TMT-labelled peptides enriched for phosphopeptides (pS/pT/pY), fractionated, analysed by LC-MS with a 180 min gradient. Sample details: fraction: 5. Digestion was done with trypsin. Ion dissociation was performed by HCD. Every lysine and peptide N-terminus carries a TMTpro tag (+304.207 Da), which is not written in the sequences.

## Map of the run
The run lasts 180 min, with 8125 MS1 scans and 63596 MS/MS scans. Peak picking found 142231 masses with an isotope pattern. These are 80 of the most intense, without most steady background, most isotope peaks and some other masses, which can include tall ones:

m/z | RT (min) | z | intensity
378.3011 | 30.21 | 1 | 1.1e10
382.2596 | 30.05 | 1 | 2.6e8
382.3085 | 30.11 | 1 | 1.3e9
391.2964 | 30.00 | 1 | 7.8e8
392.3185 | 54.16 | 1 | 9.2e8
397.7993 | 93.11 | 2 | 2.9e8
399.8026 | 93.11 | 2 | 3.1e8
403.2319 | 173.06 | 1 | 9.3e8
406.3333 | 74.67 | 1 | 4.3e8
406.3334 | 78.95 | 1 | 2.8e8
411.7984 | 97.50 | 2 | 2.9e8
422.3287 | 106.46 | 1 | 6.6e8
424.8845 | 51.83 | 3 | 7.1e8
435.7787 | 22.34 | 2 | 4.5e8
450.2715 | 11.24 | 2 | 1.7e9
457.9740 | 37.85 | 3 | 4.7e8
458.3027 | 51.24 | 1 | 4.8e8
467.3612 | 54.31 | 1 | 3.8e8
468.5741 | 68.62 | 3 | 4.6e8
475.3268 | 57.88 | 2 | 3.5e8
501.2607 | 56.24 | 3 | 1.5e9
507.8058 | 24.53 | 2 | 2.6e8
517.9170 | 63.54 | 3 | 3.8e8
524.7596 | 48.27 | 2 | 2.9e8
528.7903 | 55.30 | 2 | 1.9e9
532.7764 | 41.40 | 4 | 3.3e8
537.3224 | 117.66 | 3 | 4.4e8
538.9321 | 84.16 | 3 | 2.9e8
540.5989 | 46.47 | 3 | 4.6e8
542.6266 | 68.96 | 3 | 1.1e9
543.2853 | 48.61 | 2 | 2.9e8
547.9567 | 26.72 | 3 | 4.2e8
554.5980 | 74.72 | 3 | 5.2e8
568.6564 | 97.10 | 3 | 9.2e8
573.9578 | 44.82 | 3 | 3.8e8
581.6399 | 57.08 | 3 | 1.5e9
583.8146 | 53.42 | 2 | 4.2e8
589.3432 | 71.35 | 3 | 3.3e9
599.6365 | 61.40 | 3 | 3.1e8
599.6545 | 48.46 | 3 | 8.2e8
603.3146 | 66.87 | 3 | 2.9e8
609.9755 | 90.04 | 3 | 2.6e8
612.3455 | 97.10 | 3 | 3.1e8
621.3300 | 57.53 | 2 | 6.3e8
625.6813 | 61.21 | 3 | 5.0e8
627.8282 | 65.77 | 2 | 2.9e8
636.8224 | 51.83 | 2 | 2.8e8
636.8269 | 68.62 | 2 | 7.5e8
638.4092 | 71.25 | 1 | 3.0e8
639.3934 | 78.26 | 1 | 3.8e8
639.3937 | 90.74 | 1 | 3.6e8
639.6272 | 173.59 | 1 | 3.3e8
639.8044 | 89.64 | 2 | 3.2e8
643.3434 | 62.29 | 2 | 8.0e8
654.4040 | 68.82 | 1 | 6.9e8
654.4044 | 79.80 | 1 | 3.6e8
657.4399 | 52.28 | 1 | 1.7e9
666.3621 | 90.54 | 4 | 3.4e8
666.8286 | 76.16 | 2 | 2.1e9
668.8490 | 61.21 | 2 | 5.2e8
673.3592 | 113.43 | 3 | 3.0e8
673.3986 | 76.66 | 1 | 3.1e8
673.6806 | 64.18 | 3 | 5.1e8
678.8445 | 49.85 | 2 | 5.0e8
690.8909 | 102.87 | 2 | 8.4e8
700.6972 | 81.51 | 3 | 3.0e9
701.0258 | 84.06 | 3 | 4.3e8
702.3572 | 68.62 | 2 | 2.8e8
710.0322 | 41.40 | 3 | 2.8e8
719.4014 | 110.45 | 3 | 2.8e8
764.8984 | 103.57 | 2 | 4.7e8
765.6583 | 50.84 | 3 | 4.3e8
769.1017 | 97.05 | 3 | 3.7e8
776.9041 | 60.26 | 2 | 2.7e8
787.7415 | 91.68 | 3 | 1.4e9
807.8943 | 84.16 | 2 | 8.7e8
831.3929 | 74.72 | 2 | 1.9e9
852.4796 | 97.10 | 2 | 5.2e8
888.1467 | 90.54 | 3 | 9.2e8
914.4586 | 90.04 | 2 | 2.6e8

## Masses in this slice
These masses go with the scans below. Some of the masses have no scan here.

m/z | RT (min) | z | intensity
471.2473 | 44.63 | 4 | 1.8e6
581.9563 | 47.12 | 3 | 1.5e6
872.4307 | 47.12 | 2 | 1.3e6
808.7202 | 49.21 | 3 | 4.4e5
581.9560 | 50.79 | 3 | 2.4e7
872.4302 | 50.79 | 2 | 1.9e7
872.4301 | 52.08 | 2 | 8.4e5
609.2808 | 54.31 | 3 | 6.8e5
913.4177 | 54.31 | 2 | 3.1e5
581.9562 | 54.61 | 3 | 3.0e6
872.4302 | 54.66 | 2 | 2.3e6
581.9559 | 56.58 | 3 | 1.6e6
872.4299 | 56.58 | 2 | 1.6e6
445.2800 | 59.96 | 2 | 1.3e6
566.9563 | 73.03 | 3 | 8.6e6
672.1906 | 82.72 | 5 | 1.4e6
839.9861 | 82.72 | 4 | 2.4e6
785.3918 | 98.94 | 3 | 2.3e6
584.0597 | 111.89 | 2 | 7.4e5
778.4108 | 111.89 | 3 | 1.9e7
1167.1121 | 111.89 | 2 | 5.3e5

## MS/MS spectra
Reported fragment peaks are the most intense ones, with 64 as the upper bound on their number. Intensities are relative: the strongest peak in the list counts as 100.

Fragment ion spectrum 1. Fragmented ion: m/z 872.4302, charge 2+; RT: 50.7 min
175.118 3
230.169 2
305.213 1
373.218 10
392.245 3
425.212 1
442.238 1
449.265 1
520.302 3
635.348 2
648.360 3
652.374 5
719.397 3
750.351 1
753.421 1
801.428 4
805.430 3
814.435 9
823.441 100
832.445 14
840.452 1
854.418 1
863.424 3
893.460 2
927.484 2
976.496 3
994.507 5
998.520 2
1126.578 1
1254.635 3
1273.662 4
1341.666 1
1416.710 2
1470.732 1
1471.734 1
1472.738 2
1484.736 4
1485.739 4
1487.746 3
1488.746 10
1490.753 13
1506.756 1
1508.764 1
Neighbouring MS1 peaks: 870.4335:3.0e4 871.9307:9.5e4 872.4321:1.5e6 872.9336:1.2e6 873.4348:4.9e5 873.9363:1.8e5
Potential peptides:
#1 SGAQASSTPLS(ph)PTR (99%)
Annotated peaks:
ion	m/z
y1+	175.118
whole tag	305.213
y3+	373.218
b1+	392.245
y4-H3PO4+	442.238
b2+	449.265
b3+	520.302
b4+	648.360
y6-H3PO4+	652.374
b5+	719.397
y6+	750.351
y7-H3PO4+	753.421
parent-H3PO4++	823.441
y8-H3PO4+	840.452
parent-H2O++	863.424
b7+	893.460
y9-H3PO4+	927.484
b8-H2O+	976.496
b8+	994.507
y10-H3PO4+	998.520
y11-H3PO4+	1126.578
y13-H3PO4+	1254.635
b11-H3PO4+	1273.662

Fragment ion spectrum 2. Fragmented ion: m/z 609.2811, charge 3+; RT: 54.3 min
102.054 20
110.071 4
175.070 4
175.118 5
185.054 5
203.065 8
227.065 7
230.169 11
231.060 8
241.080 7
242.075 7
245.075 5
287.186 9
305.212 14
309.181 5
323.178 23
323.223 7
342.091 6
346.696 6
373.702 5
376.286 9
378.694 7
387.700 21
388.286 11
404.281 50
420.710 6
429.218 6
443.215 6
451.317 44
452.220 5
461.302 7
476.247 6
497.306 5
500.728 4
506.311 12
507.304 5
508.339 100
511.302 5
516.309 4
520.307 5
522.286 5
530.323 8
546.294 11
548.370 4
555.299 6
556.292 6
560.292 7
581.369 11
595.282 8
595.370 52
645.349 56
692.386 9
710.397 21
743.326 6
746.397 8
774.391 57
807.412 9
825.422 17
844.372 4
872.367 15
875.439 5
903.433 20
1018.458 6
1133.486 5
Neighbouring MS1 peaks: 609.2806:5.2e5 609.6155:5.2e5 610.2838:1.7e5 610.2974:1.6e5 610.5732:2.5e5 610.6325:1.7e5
Potential peptides:
#1 VGS(ph)DEEDDSGK (99%)
Annotated peaks:
ion	m/z
imm E	102.054
internal DS-CO	175.070
internal DS-H2O	185.054
internal DS	203.065
internal DE-H2O	227.065
internal DD	231.060
internal DE	245.075
whole tag	305.212
y4-H2O++	346.696
a1+	376.286
b1+	404.281
y1+	451.317
b2+	461.302
y2+	508.339
b3-H3PO4+	530.323
y3+	595.370
b4-H3PO4+	645.349
y4-H2O+	692.386
y4+	710.397
b4+	743.326
b5-H3PO4+	774.391
y5-H2O+	807.412
y5+	825.422
a5+	844.372
b5+	872.367
b6-H3PO4+	903.433
b7-H3PO4+	1018.458
b8-H3PO4+	1133.486

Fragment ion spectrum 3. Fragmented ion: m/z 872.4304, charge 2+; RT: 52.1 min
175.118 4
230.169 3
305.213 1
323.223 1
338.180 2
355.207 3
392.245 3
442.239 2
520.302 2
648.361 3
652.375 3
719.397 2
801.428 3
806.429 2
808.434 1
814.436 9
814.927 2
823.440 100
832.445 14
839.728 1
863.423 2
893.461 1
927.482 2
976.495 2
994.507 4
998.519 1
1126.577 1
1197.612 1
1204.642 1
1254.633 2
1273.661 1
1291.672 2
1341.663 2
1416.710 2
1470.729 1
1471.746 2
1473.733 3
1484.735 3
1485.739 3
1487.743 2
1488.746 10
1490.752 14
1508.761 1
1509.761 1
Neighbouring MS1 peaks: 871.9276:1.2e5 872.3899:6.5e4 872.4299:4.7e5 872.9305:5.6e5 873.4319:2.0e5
Same precursor as scan 1. A modification may sit on another residue here, which would move the fragments between the two sites. Recurring here: that scan's b1+, b3+, b4+, b5+, b7+, b8+ and y1+.
Potential peptides:
#1 SGAQASSTPLSPT(ph)R (75%)
#2 SGAQASSTPLS(ph)PTR (25%)
Too few site-determining ions to place the modification firmly.
Annotated peaks for the leading candidate:
ion	m/z
y1+	175.118
whole tag	305.213
y3-H3PO4+	355.207
b1+	392.245
y4-H3PO4+	442.239
b3+	520.302
b4+	648.361
y6-H3PO4+	652.375
b5+	719.397
b6+	806.429
parent-H3PO4++	823.440
parent-H2O++	863.423
b7+	893.461
y9-H3PO4+	927.482
b8-H2O+	976.495
b8+	994.507
y10-H3PO4+	998.519
y11-H3PO4+	1126.577
y12-H3PO4+	1197.612
b10+	1204.642
y13-H3PO4+	1254.633
b11-H2O+	1273.661
b11+	1291.672

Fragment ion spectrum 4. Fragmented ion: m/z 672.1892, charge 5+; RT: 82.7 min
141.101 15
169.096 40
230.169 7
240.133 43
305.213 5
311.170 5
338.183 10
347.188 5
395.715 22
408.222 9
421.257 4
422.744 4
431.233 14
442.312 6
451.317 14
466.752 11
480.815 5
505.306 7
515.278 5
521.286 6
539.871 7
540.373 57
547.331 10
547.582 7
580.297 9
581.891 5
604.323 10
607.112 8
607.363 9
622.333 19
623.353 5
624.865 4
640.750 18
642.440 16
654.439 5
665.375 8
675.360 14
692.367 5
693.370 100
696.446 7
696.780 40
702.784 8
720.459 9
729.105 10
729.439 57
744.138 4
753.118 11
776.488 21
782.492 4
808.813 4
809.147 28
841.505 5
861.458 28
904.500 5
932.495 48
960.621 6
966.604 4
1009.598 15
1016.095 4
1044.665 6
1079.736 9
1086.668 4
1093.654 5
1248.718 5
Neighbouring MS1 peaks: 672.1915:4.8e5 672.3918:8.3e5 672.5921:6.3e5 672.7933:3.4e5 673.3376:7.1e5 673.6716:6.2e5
Potential peptides:
#1 SETAPAAPAAPAPVEKT(ph)PVKK (98%)
Annotated peaks:
ion	m/z
internal AP-CO	141.101
internal AP	169.096
internal APA	240.133
whole tag	305.213
internal APAA	311.170
internal PAAPA	408.222
y2++	442.312
y1+	451.317
b2+	521.286
y4++	540.373
y5-H3PO4++	581.891
b3-H2O+	604.323
b3+	622.333
a4+	665.375
b4-H2O+	675.360
b4+	693.370
y11+++	729.439
y12+++	753.118
y14+++	809.147
b6+	861.458
a7+	904.500
b7+	932.495
y9-H3PO4++	960.621
y11-H3PO4++	1044.665
y4+	1079.736
y11++	1093.654

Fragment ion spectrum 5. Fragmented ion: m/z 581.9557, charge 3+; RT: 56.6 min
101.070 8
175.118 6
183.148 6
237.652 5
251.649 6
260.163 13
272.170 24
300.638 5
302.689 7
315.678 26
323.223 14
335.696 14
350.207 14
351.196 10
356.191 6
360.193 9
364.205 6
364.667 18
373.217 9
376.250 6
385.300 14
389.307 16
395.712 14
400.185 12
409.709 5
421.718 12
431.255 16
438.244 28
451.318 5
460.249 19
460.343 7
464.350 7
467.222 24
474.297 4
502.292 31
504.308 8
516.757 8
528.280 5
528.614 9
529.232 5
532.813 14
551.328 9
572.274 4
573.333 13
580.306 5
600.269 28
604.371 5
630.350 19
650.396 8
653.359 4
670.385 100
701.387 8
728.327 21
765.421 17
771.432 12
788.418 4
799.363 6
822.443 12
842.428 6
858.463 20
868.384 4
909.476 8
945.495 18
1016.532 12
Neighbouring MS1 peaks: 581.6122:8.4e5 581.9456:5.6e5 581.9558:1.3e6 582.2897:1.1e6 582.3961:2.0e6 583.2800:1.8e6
Potential peptides:
#1 S(ph)GAQASSTPLSPTR (99%)
Annotated peaks:
ion	m/z
imm Q	101.070
y1+	175.118
y6++	335.696
y3-NH3+	356.191
y3+	373.217
b2-H3PO4+	431.255
y4+	460.249
b3-H3PO4+	502.292
b2+	529.232
a3+	572.274
y5+	573.333
b3+	600.269
b4-H3PO4+	630.350
y6-NH3+	653.359
y6+	670.385
b5-H3PO4+	701.387
b4+	728.327
y7+	771.432
b6-H3PO4+	788.418
b5+	799.363
y8+	858.463
b6-H2O+	868.384
y9+	945.495
y10+	1016.532

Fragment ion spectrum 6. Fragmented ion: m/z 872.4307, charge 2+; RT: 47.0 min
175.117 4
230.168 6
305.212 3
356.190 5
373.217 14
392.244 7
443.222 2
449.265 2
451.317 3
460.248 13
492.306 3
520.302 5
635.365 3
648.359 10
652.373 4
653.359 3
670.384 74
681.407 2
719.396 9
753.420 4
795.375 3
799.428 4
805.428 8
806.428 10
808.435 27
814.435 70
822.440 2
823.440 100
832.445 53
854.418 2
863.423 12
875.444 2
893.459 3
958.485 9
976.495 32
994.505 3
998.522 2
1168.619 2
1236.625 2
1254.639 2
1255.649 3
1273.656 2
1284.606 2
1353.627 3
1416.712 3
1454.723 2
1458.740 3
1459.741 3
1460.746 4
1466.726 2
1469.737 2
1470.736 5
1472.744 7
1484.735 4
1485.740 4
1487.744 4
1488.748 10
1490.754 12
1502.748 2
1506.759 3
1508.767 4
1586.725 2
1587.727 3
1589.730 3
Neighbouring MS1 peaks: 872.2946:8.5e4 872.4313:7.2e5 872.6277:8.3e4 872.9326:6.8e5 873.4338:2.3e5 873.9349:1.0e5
The same precursor as scan 1, but 4 min earlier. A modification may sit on another residue here, which would move the fragments between the two sites. The peaks in common include scan 1's b1+, b2+, b3+, b4+, b5+, b7+, y1+ and y3+.
Potential peptides:
#1 SGAQASST(ph)PLSPTR (98%)
Annotated peaks:
ion	m/z
y1+	175.117
whole tag	305.212
y3-NH3+	356.190
y3+	373.217
b1+	392.244
y4-NH3+	443.222
b2+	449.265
y4+	460.248
a3+	492.306
b3+	520.302
b4+	648.359
y6-H2O+	652.373
y6-NH3+	653.359
y6+	670.384
b5+	719.396
y7-H3PO4+	753.420
b6+	806.428
parent-H3PO4++	823.440
parent-H2O++	863.423
b7-H2O+	875.444
b7+	893.459
b8-H3PO4+	976.495
y10-H3PO4+	998.522
y13-H3PO4+	1254.639
y13-H3PO4+ iso1	1255.649
b11-H3PO4+	1273.656
b10+	1284.606
b11-H2O+	1353.627

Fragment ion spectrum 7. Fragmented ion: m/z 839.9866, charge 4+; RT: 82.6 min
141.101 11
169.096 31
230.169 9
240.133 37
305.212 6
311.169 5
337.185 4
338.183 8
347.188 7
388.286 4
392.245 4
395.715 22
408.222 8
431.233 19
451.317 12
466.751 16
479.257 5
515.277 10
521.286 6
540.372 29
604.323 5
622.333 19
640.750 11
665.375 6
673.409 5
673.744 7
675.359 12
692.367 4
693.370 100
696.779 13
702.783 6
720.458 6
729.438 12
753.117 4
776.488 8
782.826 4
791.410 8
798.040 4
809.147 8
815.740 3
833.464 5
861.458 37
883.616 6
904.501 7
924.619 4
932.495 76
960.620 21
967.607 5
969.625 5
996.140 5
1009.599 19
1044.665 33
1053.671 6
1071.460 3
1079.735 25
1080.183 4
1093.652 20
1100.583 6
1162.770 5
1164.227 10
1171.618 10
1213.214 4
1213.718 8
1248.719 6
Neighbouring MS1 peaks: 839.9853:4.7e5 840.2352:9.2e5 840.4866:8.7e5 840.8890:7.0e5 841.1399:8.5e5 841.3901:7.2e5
Same neutral mass as scan 4, in a different charge state and at about the same time. Recurring here: scan 4's b7+, y1+, y4+, y4++, y11++, y11+++, y12+++ and y14+++.
Potential peptides:
#1 SETAPAAPAAPAPVEKT(ph)PVKK (99%)
Annotated peaks:
ion	m/z
internal AP-CO	141.101
internal AP	169.096
internal APA	240.133
whole tag	305.212
internal APAA	311.169
internal PAAP	337.185
b1+	392.245
internal PAAPA	408.222
y1+	451.317
internal PAAPAA	479.257
b2+	521.286
y4++	540.372
b3-H2O+	604.323
b3+	622.333
a4+	665.375
y9+++	673.409
y9+++ iso1	673.744
b4-H2O+	675.359
b4+	693.370
y11+++	729.438
y12+++	753.117
y6-H3PO4++	798.040
y14+++	809.147
a6+	833.464
b6+	861.458
y2+	883.616
a7+	904.501
b7+	932.495
y9-H3PO4++	960.620
y10-H3PO4++	996.140
y11-H3PO4++	1044.665
y4+	1079.735
y12-H3PO4++	1080.183
y11++	1093.652
b9+	1100.583
y5-H3PO4+	1162.770
y14-H3PO4++	1164.227
b10+	1171.618
y14++	1213.214
y14++ iso1	1213.718

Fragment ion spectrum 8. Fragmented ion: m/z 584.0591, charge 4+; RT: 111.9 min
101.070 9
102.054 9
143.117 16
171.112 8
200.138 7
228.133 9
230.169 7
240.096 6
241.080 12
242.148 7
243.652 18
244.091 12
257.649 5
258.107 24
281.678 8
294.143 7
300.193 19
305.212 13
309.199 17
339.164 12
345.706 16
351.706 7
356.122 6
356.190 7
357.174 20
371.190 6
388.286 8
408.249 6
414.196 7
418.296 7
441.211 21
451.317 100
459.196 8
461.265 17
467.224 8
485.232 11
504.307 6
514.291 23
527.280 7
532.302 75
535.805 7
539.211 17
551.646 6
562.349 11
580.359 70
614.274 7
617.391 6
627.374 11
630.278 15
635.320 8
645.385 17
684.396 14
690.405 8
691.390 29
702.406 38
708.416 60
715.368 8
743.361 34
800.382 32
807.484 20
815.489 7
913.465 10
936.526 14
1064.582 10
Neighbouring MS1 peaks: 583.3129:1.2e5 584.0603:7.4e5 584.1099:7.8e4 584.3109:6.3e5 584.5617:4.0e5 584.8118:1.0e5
Potential peptides:
#1 SS(ph)AIGIENIQEVQEK (70%)
#2 S(ph)SAIGIENIQEVQEK (30%)
Too few site-determining ions to place the modification firmly.
Annotated peaks for the leading candidate:
ion	m/z
imm Q	101.070
imm E	102.054
internal IG-CO	143.117
internal IG	171.112
internal NI-CO	200.138
internal NI	228.133
internal QE-H2O	240.096
internal IQ	242.148
internal EN	244.091
internal QE	258.107
y2-H2O++	281.678
whole tag	305.212
internal IEN-H2O	339.164
y3-H2O++	345.706
internal NIQ	356.190
internal IEN	357.174
internal IQE	371.190
internal GIEN	414.196
y1+	451.317
b2-H3PO4+	461.265
internal ENIQ	485.232
b3-H3PO4+	532.302
y2-H2O+	562.349
y2+	580.359
b3+	630.278
b4-H3PO4+	645.385
y3-H2O+	690.405
y3-NH3+	691.390
b5-H3PO4+	702.406
y3+	708.416
a4+	715.368
b4+	743.361
b5+	800.382
y4+	807.484
b6-H3PO4+	815.489
b6+	913.465
y5+	936.526
y6+	1064.582

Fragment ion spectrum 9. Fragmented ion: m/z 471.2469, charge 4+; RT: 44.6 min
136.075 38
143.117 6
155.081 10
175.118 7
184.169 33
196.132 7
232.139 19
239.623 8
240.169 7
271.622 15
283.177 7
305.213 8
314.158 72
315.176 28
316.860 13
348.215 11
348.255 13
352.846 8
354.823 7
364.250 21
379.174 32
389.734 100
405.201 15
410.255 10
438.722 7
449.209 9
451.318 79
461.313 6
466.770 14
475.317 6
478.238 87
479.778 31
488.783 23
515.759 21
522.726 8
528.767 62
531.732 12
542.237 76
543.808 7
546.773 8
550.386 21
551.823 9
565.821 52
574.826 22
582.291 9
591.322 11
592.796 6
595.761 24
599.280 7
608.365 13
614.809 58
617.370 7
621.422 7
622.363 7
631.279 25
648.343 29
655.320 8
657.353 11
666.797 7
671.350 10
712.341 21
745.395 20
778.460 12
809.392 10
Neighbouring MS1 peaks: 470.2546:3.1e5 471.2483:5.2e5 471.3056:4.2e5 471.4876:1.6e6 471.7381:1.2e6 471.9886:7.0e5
Potential peptides:
#1 RGSET(ph)M(ox)AGAAVK (55%)
#2 RGS(ph)ETM(ox)AGAAVK (40%)
Too few site-determining ions to place the modification firmly.
Annotated peaks for the leading candidate:
ion	m/z
whole tag	305.213
b5-H2O++	449.209
y1+	451.318
b1+	461.313
b6-H2O++	522.726
b6++	531.732
b8-H3PO4++	546.773
y2+	550.386
b9-H3PO4++	582.291
b8++	595.761
y3+	621.422
b9++	631.279
b10++	666.797

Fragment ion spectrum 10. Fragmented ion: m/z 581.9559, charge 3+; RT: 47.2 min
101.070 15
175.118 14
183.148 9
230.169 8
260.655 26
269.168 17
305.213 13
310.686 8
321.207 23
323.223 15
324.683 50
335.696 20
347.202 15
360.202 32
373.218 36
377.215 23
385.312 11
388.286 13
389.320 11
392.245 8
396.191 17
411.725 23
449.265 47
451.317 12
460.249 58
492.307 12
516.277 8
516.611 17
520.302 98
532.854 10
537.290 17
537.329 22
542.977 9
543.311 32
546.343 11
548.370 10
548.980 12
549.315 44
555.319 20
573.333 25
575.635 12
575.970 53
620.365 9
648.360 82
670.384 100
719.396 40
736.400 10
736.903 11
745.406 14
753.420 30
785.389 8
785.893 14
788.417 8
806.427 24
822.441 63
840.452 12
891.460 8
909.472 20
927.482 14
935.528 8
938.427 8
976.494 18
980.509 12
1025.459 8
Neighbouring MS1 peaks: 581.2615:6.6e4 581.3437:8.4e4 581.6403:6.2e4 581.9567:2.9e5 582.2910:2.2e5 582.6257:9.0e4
Same neutral mass as scan 1, in a different charge state, but 3 min earlier. A modification may sit on another residue here, which would move the fragments between the two sites. Shared peaks include that scan's b1+, b2+, b3+, b4+, b5+, y1+ and y3+.
Potential peptides:
#1 SGAQASST(ph)PLSPTR (98%)
Annotated peaks:
ion	m/z
imm Q	101.070
y1+	175.118
whole tag	305.213
y6++	335.696
y3+	373.218
y7-H3PO4++	377.215
b1+	392.245
b2+	449.265
y4+	460.249
a3+	492.307
b3+	520.302
y5-H2O+	555.319
y5+	573.333
a4+	620.365
b4+	648.360
y6+	670.384
b5+	719.396
y7-H3PO4+	753.420
b6-H2O+	788.417
b6+	806.427
y8-H3PO4+	840.452
y9-H3PO4+	927.482
y8+	938.427
b8-H3PO4+	976.494
y9+	1025.459

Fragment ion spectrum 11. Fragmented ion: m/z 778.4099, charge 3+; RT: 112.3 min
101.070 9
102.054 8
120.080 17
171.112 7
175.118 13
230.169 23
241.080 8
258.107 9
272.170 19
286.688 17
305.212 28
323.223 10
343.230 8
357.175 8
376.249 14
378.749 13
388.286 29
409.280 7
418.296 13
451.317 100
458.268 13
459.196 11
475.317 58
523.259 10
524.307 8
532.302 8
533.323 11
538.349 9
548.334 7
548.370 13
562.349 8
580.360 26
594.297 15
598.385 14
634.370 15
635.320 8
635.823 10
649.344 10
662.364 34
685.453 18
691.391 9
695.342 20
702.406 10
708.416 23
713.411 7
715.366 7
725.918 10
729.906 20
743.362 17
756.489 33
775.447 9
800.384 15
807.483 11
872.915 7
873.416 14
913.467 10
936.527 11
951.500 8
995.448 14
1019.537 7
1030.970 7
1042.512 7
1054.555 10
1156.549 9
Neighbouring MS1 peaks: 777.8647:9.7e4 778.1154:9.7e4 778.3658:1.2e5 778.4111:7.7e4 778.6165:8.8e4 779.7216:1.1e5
Potential peptides:
#1 SS(ph)AIGIENIQEVQEK (80%)
#2 S(ph)SAIGIENIQEVQEK (15%)
Too few site-determining ions to place the modification firmly.
Annotated peaks for the leading candidate:
ion	m/z
imm Q	101.070
imm E	102.054
whole tag	305.212
internal IEN	357.175
y1+	451.317
b3-H3PO4+	532.302
y2-H2O+	562.349
y2+	580.360
y3-NH3+	691.391
b5-H3PO4+	702.406
y3+	708.416
a4+	715.366
b4+	743.362
b5+	800.384
y4+	807.483
b6+	913.467
y5+	936.527
b7+	1042.512
b8+	1156.549

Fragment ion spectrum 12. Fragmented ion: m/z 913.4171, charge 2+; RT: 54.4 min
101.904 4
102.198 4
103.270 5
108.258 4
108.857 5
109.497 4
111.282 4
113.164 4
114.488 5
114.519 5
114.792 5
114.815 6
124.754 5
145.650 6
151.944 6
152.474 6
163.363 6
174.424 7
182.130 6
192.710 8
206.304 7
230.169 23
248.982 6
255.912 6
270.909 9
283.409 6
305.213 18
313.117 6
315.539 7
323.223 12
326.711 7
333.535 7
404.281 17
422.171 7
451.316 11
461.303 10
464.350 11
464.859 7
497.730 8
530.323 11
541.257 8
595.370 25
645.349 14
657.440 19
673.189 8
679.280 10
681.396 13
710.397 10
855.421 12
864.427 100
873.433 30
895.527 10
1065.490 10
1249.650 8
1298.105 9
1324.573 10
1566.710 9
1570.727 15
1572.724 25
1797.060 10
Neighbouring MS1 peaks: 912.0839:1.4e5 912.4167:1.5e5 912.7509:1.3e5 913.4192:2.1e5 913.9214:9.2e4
Same neutral mass as scan 2, in a different charge state and at about the same time. Recurring here: scan 2's b1+, b2+, y1+, y3+ and y4+.
Potential peptides:
#1 VGS(ph)DEEDDSGK (99%)
Annotated peaks:
ion	m/z
whole tag	305.213
b1+	404.281
y1+	451.316
b2+	461.303
b3-H3PO4+	530.323
y3+	595.370
b4-H3PO4+	645.349
y4+	710.397
parent-H3PO4++	864.427
y7-H2O+	1065.490
y10-H3PO4+	1324.573

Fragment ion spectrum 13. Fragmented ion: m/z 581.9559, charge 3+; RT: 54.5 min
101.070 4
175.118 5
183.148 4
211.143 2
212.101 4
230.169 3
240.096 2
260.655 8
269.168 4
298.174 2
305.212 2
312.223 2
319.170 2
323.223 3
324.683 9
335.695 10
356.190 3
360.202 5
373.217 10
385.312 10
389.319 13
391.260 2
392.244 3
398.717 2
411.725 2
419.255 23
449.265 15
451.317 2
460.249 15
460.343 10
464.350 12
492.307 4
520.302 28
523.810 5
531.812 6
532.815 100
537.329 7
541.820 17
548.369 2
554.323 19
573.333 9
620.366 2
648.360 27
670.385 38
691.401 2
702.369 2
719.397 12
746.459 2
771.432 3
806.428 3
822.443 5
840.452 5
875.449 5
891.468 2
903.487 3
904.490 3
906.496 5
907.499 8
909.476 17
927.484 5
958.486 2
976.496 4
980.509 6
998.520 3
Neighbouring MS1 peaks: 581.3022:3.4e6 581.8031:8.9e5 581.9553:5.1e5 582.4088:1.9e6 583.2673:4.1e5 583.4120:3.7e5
The same precursor as scan 10, but 7 min later. A modification may sit on another residue here, which would move the fragments between the two sites. Shared peaks include that scan's b5+, b6+, y1+, y3+, y4+, y5+, y6+ and y6++.
Potential peptides:
#1 SGAQASS(ph)TPLSPTR (95%)
Annotated peaks:
ion	m/z
imm Q	101.070
y1+	175.118
internal PLS	298.174
whole tag	305.212
y6++	335.695
y3-NH3+	356.190
y3+	373.217
b1+	392.244
b2+	449.265
y4+	460.249
a3+	492.307
b3+	520.302
y5+	573.333
a4+	620.366
b4+	648.360
y6+	670.385
a5+	691.401
b5-NH3+	702.369
b5+	719.397
y7+	771.432
b6+	806.428
y8-H3PO4+	840.452
b7-H3PO4+	875.449
y9-H3PO4+	927.484
b8-H3PO4+	976.496
y10-H3PO4+	998.520

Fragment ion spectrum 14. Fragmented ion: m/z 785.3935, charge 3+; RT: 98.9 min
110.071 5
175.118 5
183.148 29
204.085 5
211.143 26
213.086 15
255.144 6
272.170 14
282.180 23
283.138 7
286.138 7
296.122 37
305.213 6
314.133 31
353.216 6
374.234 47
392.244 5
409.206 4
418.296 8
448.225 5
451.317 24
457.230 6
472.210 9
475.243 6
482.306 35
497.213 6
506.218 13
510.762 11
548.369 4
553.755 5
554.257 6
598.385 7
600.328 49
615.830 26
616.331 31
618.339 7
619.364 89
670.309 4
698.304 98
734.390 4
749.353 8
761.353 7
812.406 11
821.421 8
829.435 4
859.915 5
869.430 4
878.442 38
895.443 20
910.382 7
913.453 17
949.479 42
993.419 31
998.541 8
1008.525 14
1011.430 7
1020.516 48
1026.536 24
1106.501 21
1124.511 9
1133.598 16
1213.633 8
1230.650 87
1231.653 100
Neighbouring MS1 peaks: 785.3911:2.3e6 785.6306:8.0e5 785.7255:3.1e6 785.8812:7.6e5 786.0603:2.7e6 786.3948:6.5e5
Potential peptides:
#1 S(ph)PEPDTLPLAAGSDHPLPR (98%)
Annotated peaks:
ion	m/z
imm H	110.071
y1+	175.118
internal LP-CO	183.148
internal LP	211.143
internal PD	213.086
y2-NH3+	255.144
y2+	272.170
internal PLA	282.180
internal PDT-H2O	296.122
whole tag	305.213
internal PDT	314.133
internal PLAA	353.216
b1+	472.210
y9++	475.243
y4+	482.306
y10++	510.762
b3-H3PO4+	600.328
y12++	615.830
y12++ iso1	616.331
y5+	619.364
a3+	670.309
b3+	698.304
y6+	734.390
b5-H3PO4+	812.406
y7+	821.421
y8+	878.442
b5+	910.382
b6-H3PO4+	913.453
y9+	949.479
b6-H2O+	993.419
b6+	1011.430
y10+	1020.516
b7-H3PO4+	1026.536
b7-H2O+	1106.501
b7+	1124.511
y11+	1133.598
y12-NH3+	1213.633
y12+	1230.650
y12+ iso1	1231.653

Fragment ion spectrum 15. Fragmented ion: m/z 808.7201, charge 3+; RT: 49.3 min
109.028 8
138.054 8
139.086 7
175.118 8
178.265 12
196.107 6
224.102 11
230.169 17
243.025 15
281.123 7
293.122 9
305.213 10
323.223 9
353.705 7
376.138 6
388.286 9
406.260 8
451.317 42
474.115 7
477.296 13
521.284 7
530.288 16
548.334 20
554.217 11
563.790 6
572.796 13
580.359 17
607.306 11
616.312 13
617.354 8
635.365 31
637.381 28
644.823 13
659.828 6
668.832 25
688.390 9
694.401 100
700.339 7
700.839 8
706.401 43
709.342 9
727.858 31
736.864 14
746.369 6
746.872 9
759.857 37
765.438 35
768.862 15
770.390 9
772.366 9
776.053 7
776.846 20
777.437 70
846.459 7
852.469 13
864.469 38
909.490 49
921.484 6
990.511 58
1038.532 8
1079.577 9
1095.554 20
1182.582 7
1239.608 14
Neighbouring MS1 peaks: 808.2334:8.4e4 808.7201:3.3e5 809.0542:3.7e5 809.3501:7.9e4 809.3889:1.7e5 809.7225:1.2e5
Potential peptides:
#1 TAASAASGS(ph)PGSGEGSAGGEK (99%)
Annotated peaks:
ion	m/z
whole tag	305.213
b1+	406.260
y1+	451.317
b2+	477.296
b3+	548.334
y2+	580.359
b4-H2O+	617.354
b4+	635.365
y3+	637.381
y12-H2O++	659.828
y12++	668.832
b5-H2O+	688.390
y4+	694.401
b5+	706.401
y5+	765.438
parent-H3PO4+++	776.053
b6+	777.437
b7-H2O+	846.459
y6+	852.469
b7+	864.469
y7+	909.490
b8+	921.484
b9-H3PO4+	990.511
y8+	1038.532
y9+	1095.554
y10+	1182.582
y11+	1239.608

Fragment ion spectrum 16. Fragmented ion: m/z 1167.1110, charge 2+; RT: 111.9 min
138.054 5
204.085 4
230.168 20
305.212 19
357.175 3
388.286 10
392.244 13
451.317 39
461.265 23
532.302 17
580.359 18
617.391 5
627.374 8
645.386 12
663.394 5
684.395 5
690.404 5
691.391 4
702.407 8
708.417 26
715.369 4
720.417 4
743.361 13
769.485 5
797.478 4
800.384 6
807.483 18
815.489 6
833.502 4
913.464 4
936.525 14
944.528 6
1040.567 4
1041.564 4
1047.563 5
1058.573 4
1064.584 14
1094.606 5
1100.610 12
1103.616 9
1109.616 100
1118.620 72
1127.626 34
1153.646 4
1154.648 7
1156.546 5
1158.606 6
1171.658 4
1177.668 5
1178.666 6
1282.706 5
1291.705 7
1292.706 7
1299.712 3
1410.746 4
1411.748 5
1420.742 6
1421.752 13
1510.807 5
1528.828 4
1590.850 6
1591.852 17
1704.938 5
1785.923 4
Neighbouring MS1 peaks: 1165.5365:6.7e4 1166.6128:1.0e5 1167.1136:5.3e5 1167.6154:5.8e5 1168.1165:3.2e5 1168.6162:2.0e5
Potential peptides:
#1 SS(ph)AIGIENIQEVQEK (98%)
Annotated peaks:
ion	m/z
whole tag	305.212
internal IEN	357.175
b1+	392.244
y1+	451.317
b2-H3PO4+	461.265
b3-H3PO4+	532.302
y2+	580.359
b4-H3PO4+	645.386
y3-H2O+	690.404
y3-NH3+	691.391
b5-H3PO4+	702.407
y3+	708.417
a4+	715.369
b4+	743.361
b5+	800.384
y4+	807.483
b6-H3PO4+	815.489
b6+	913.464
y5+	936.525
b7-H3PO4+	944.528
y6-NH3+	1047.563
b8-H3PO4+	1058.573
y6+	1064.584
b8+	1156.546
b9-H3PO4+	1171.658
y7+	1177.668
y7+ iso1	1178.666
y8+	1291.705
y8+ iso1	1292.706
b10-H3PO4+	1299.712
y9+	1420.742
y11+	1590.850

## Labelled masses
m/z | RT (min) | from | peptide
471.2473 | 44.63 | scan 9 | RGSET(ph)M(ox)AGAAVK (site uncertain)
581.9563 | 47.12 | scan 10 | SGAQASST(ph)PLSPTR
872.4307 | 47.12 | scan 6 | SGAQASST(ph)PLSPTR
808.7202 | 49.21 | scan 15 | TAASAASGS(ph)PGSGEGSAGGEK
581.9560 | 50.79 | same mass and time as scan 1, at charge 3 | SGAQASSTPLS(ph)PTR
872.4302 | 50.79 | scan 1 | SGAQASSTPLS(ph)PTR
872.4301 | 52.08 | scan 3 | SGAQASSTPLSPT(ph)R (site uncertain)
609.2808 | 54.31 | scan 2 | VGS(ph)DEEDDSGK
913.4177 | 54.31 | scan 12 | VGS(ph)DEEDDSGK
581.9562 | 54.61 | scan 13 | SGAQASS(ph)TPLSPTR
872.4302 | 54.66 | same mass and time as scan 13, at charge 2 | SGAQASS(ph)TPLSPTR
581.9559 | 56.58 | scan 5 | S(ph)GAQASSTPLSPTR
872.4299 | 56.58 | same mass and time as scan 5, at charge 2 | S(ph)GAQASSTPLSPTR
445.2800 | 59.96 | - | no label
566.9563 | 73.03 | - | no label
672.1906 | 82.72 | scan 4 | SETAPAAPAAPAPVEKT(ph)PVKK
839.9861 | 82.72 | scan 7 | SETAPAAPAAPAPVEKT(ph)PVKK
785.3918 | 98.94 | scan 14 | S(ph)PEPDTLPLAAGSDHPLPR
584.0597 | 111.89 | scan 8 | SS(ph)AIGIENIQEVQEK (site uncertain)
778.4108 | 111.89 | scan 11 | SS(ph)AIGIENIQEVQEK (site uncertain)
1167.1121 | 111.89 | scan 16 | SS(ph)AIGIENIQEVQEK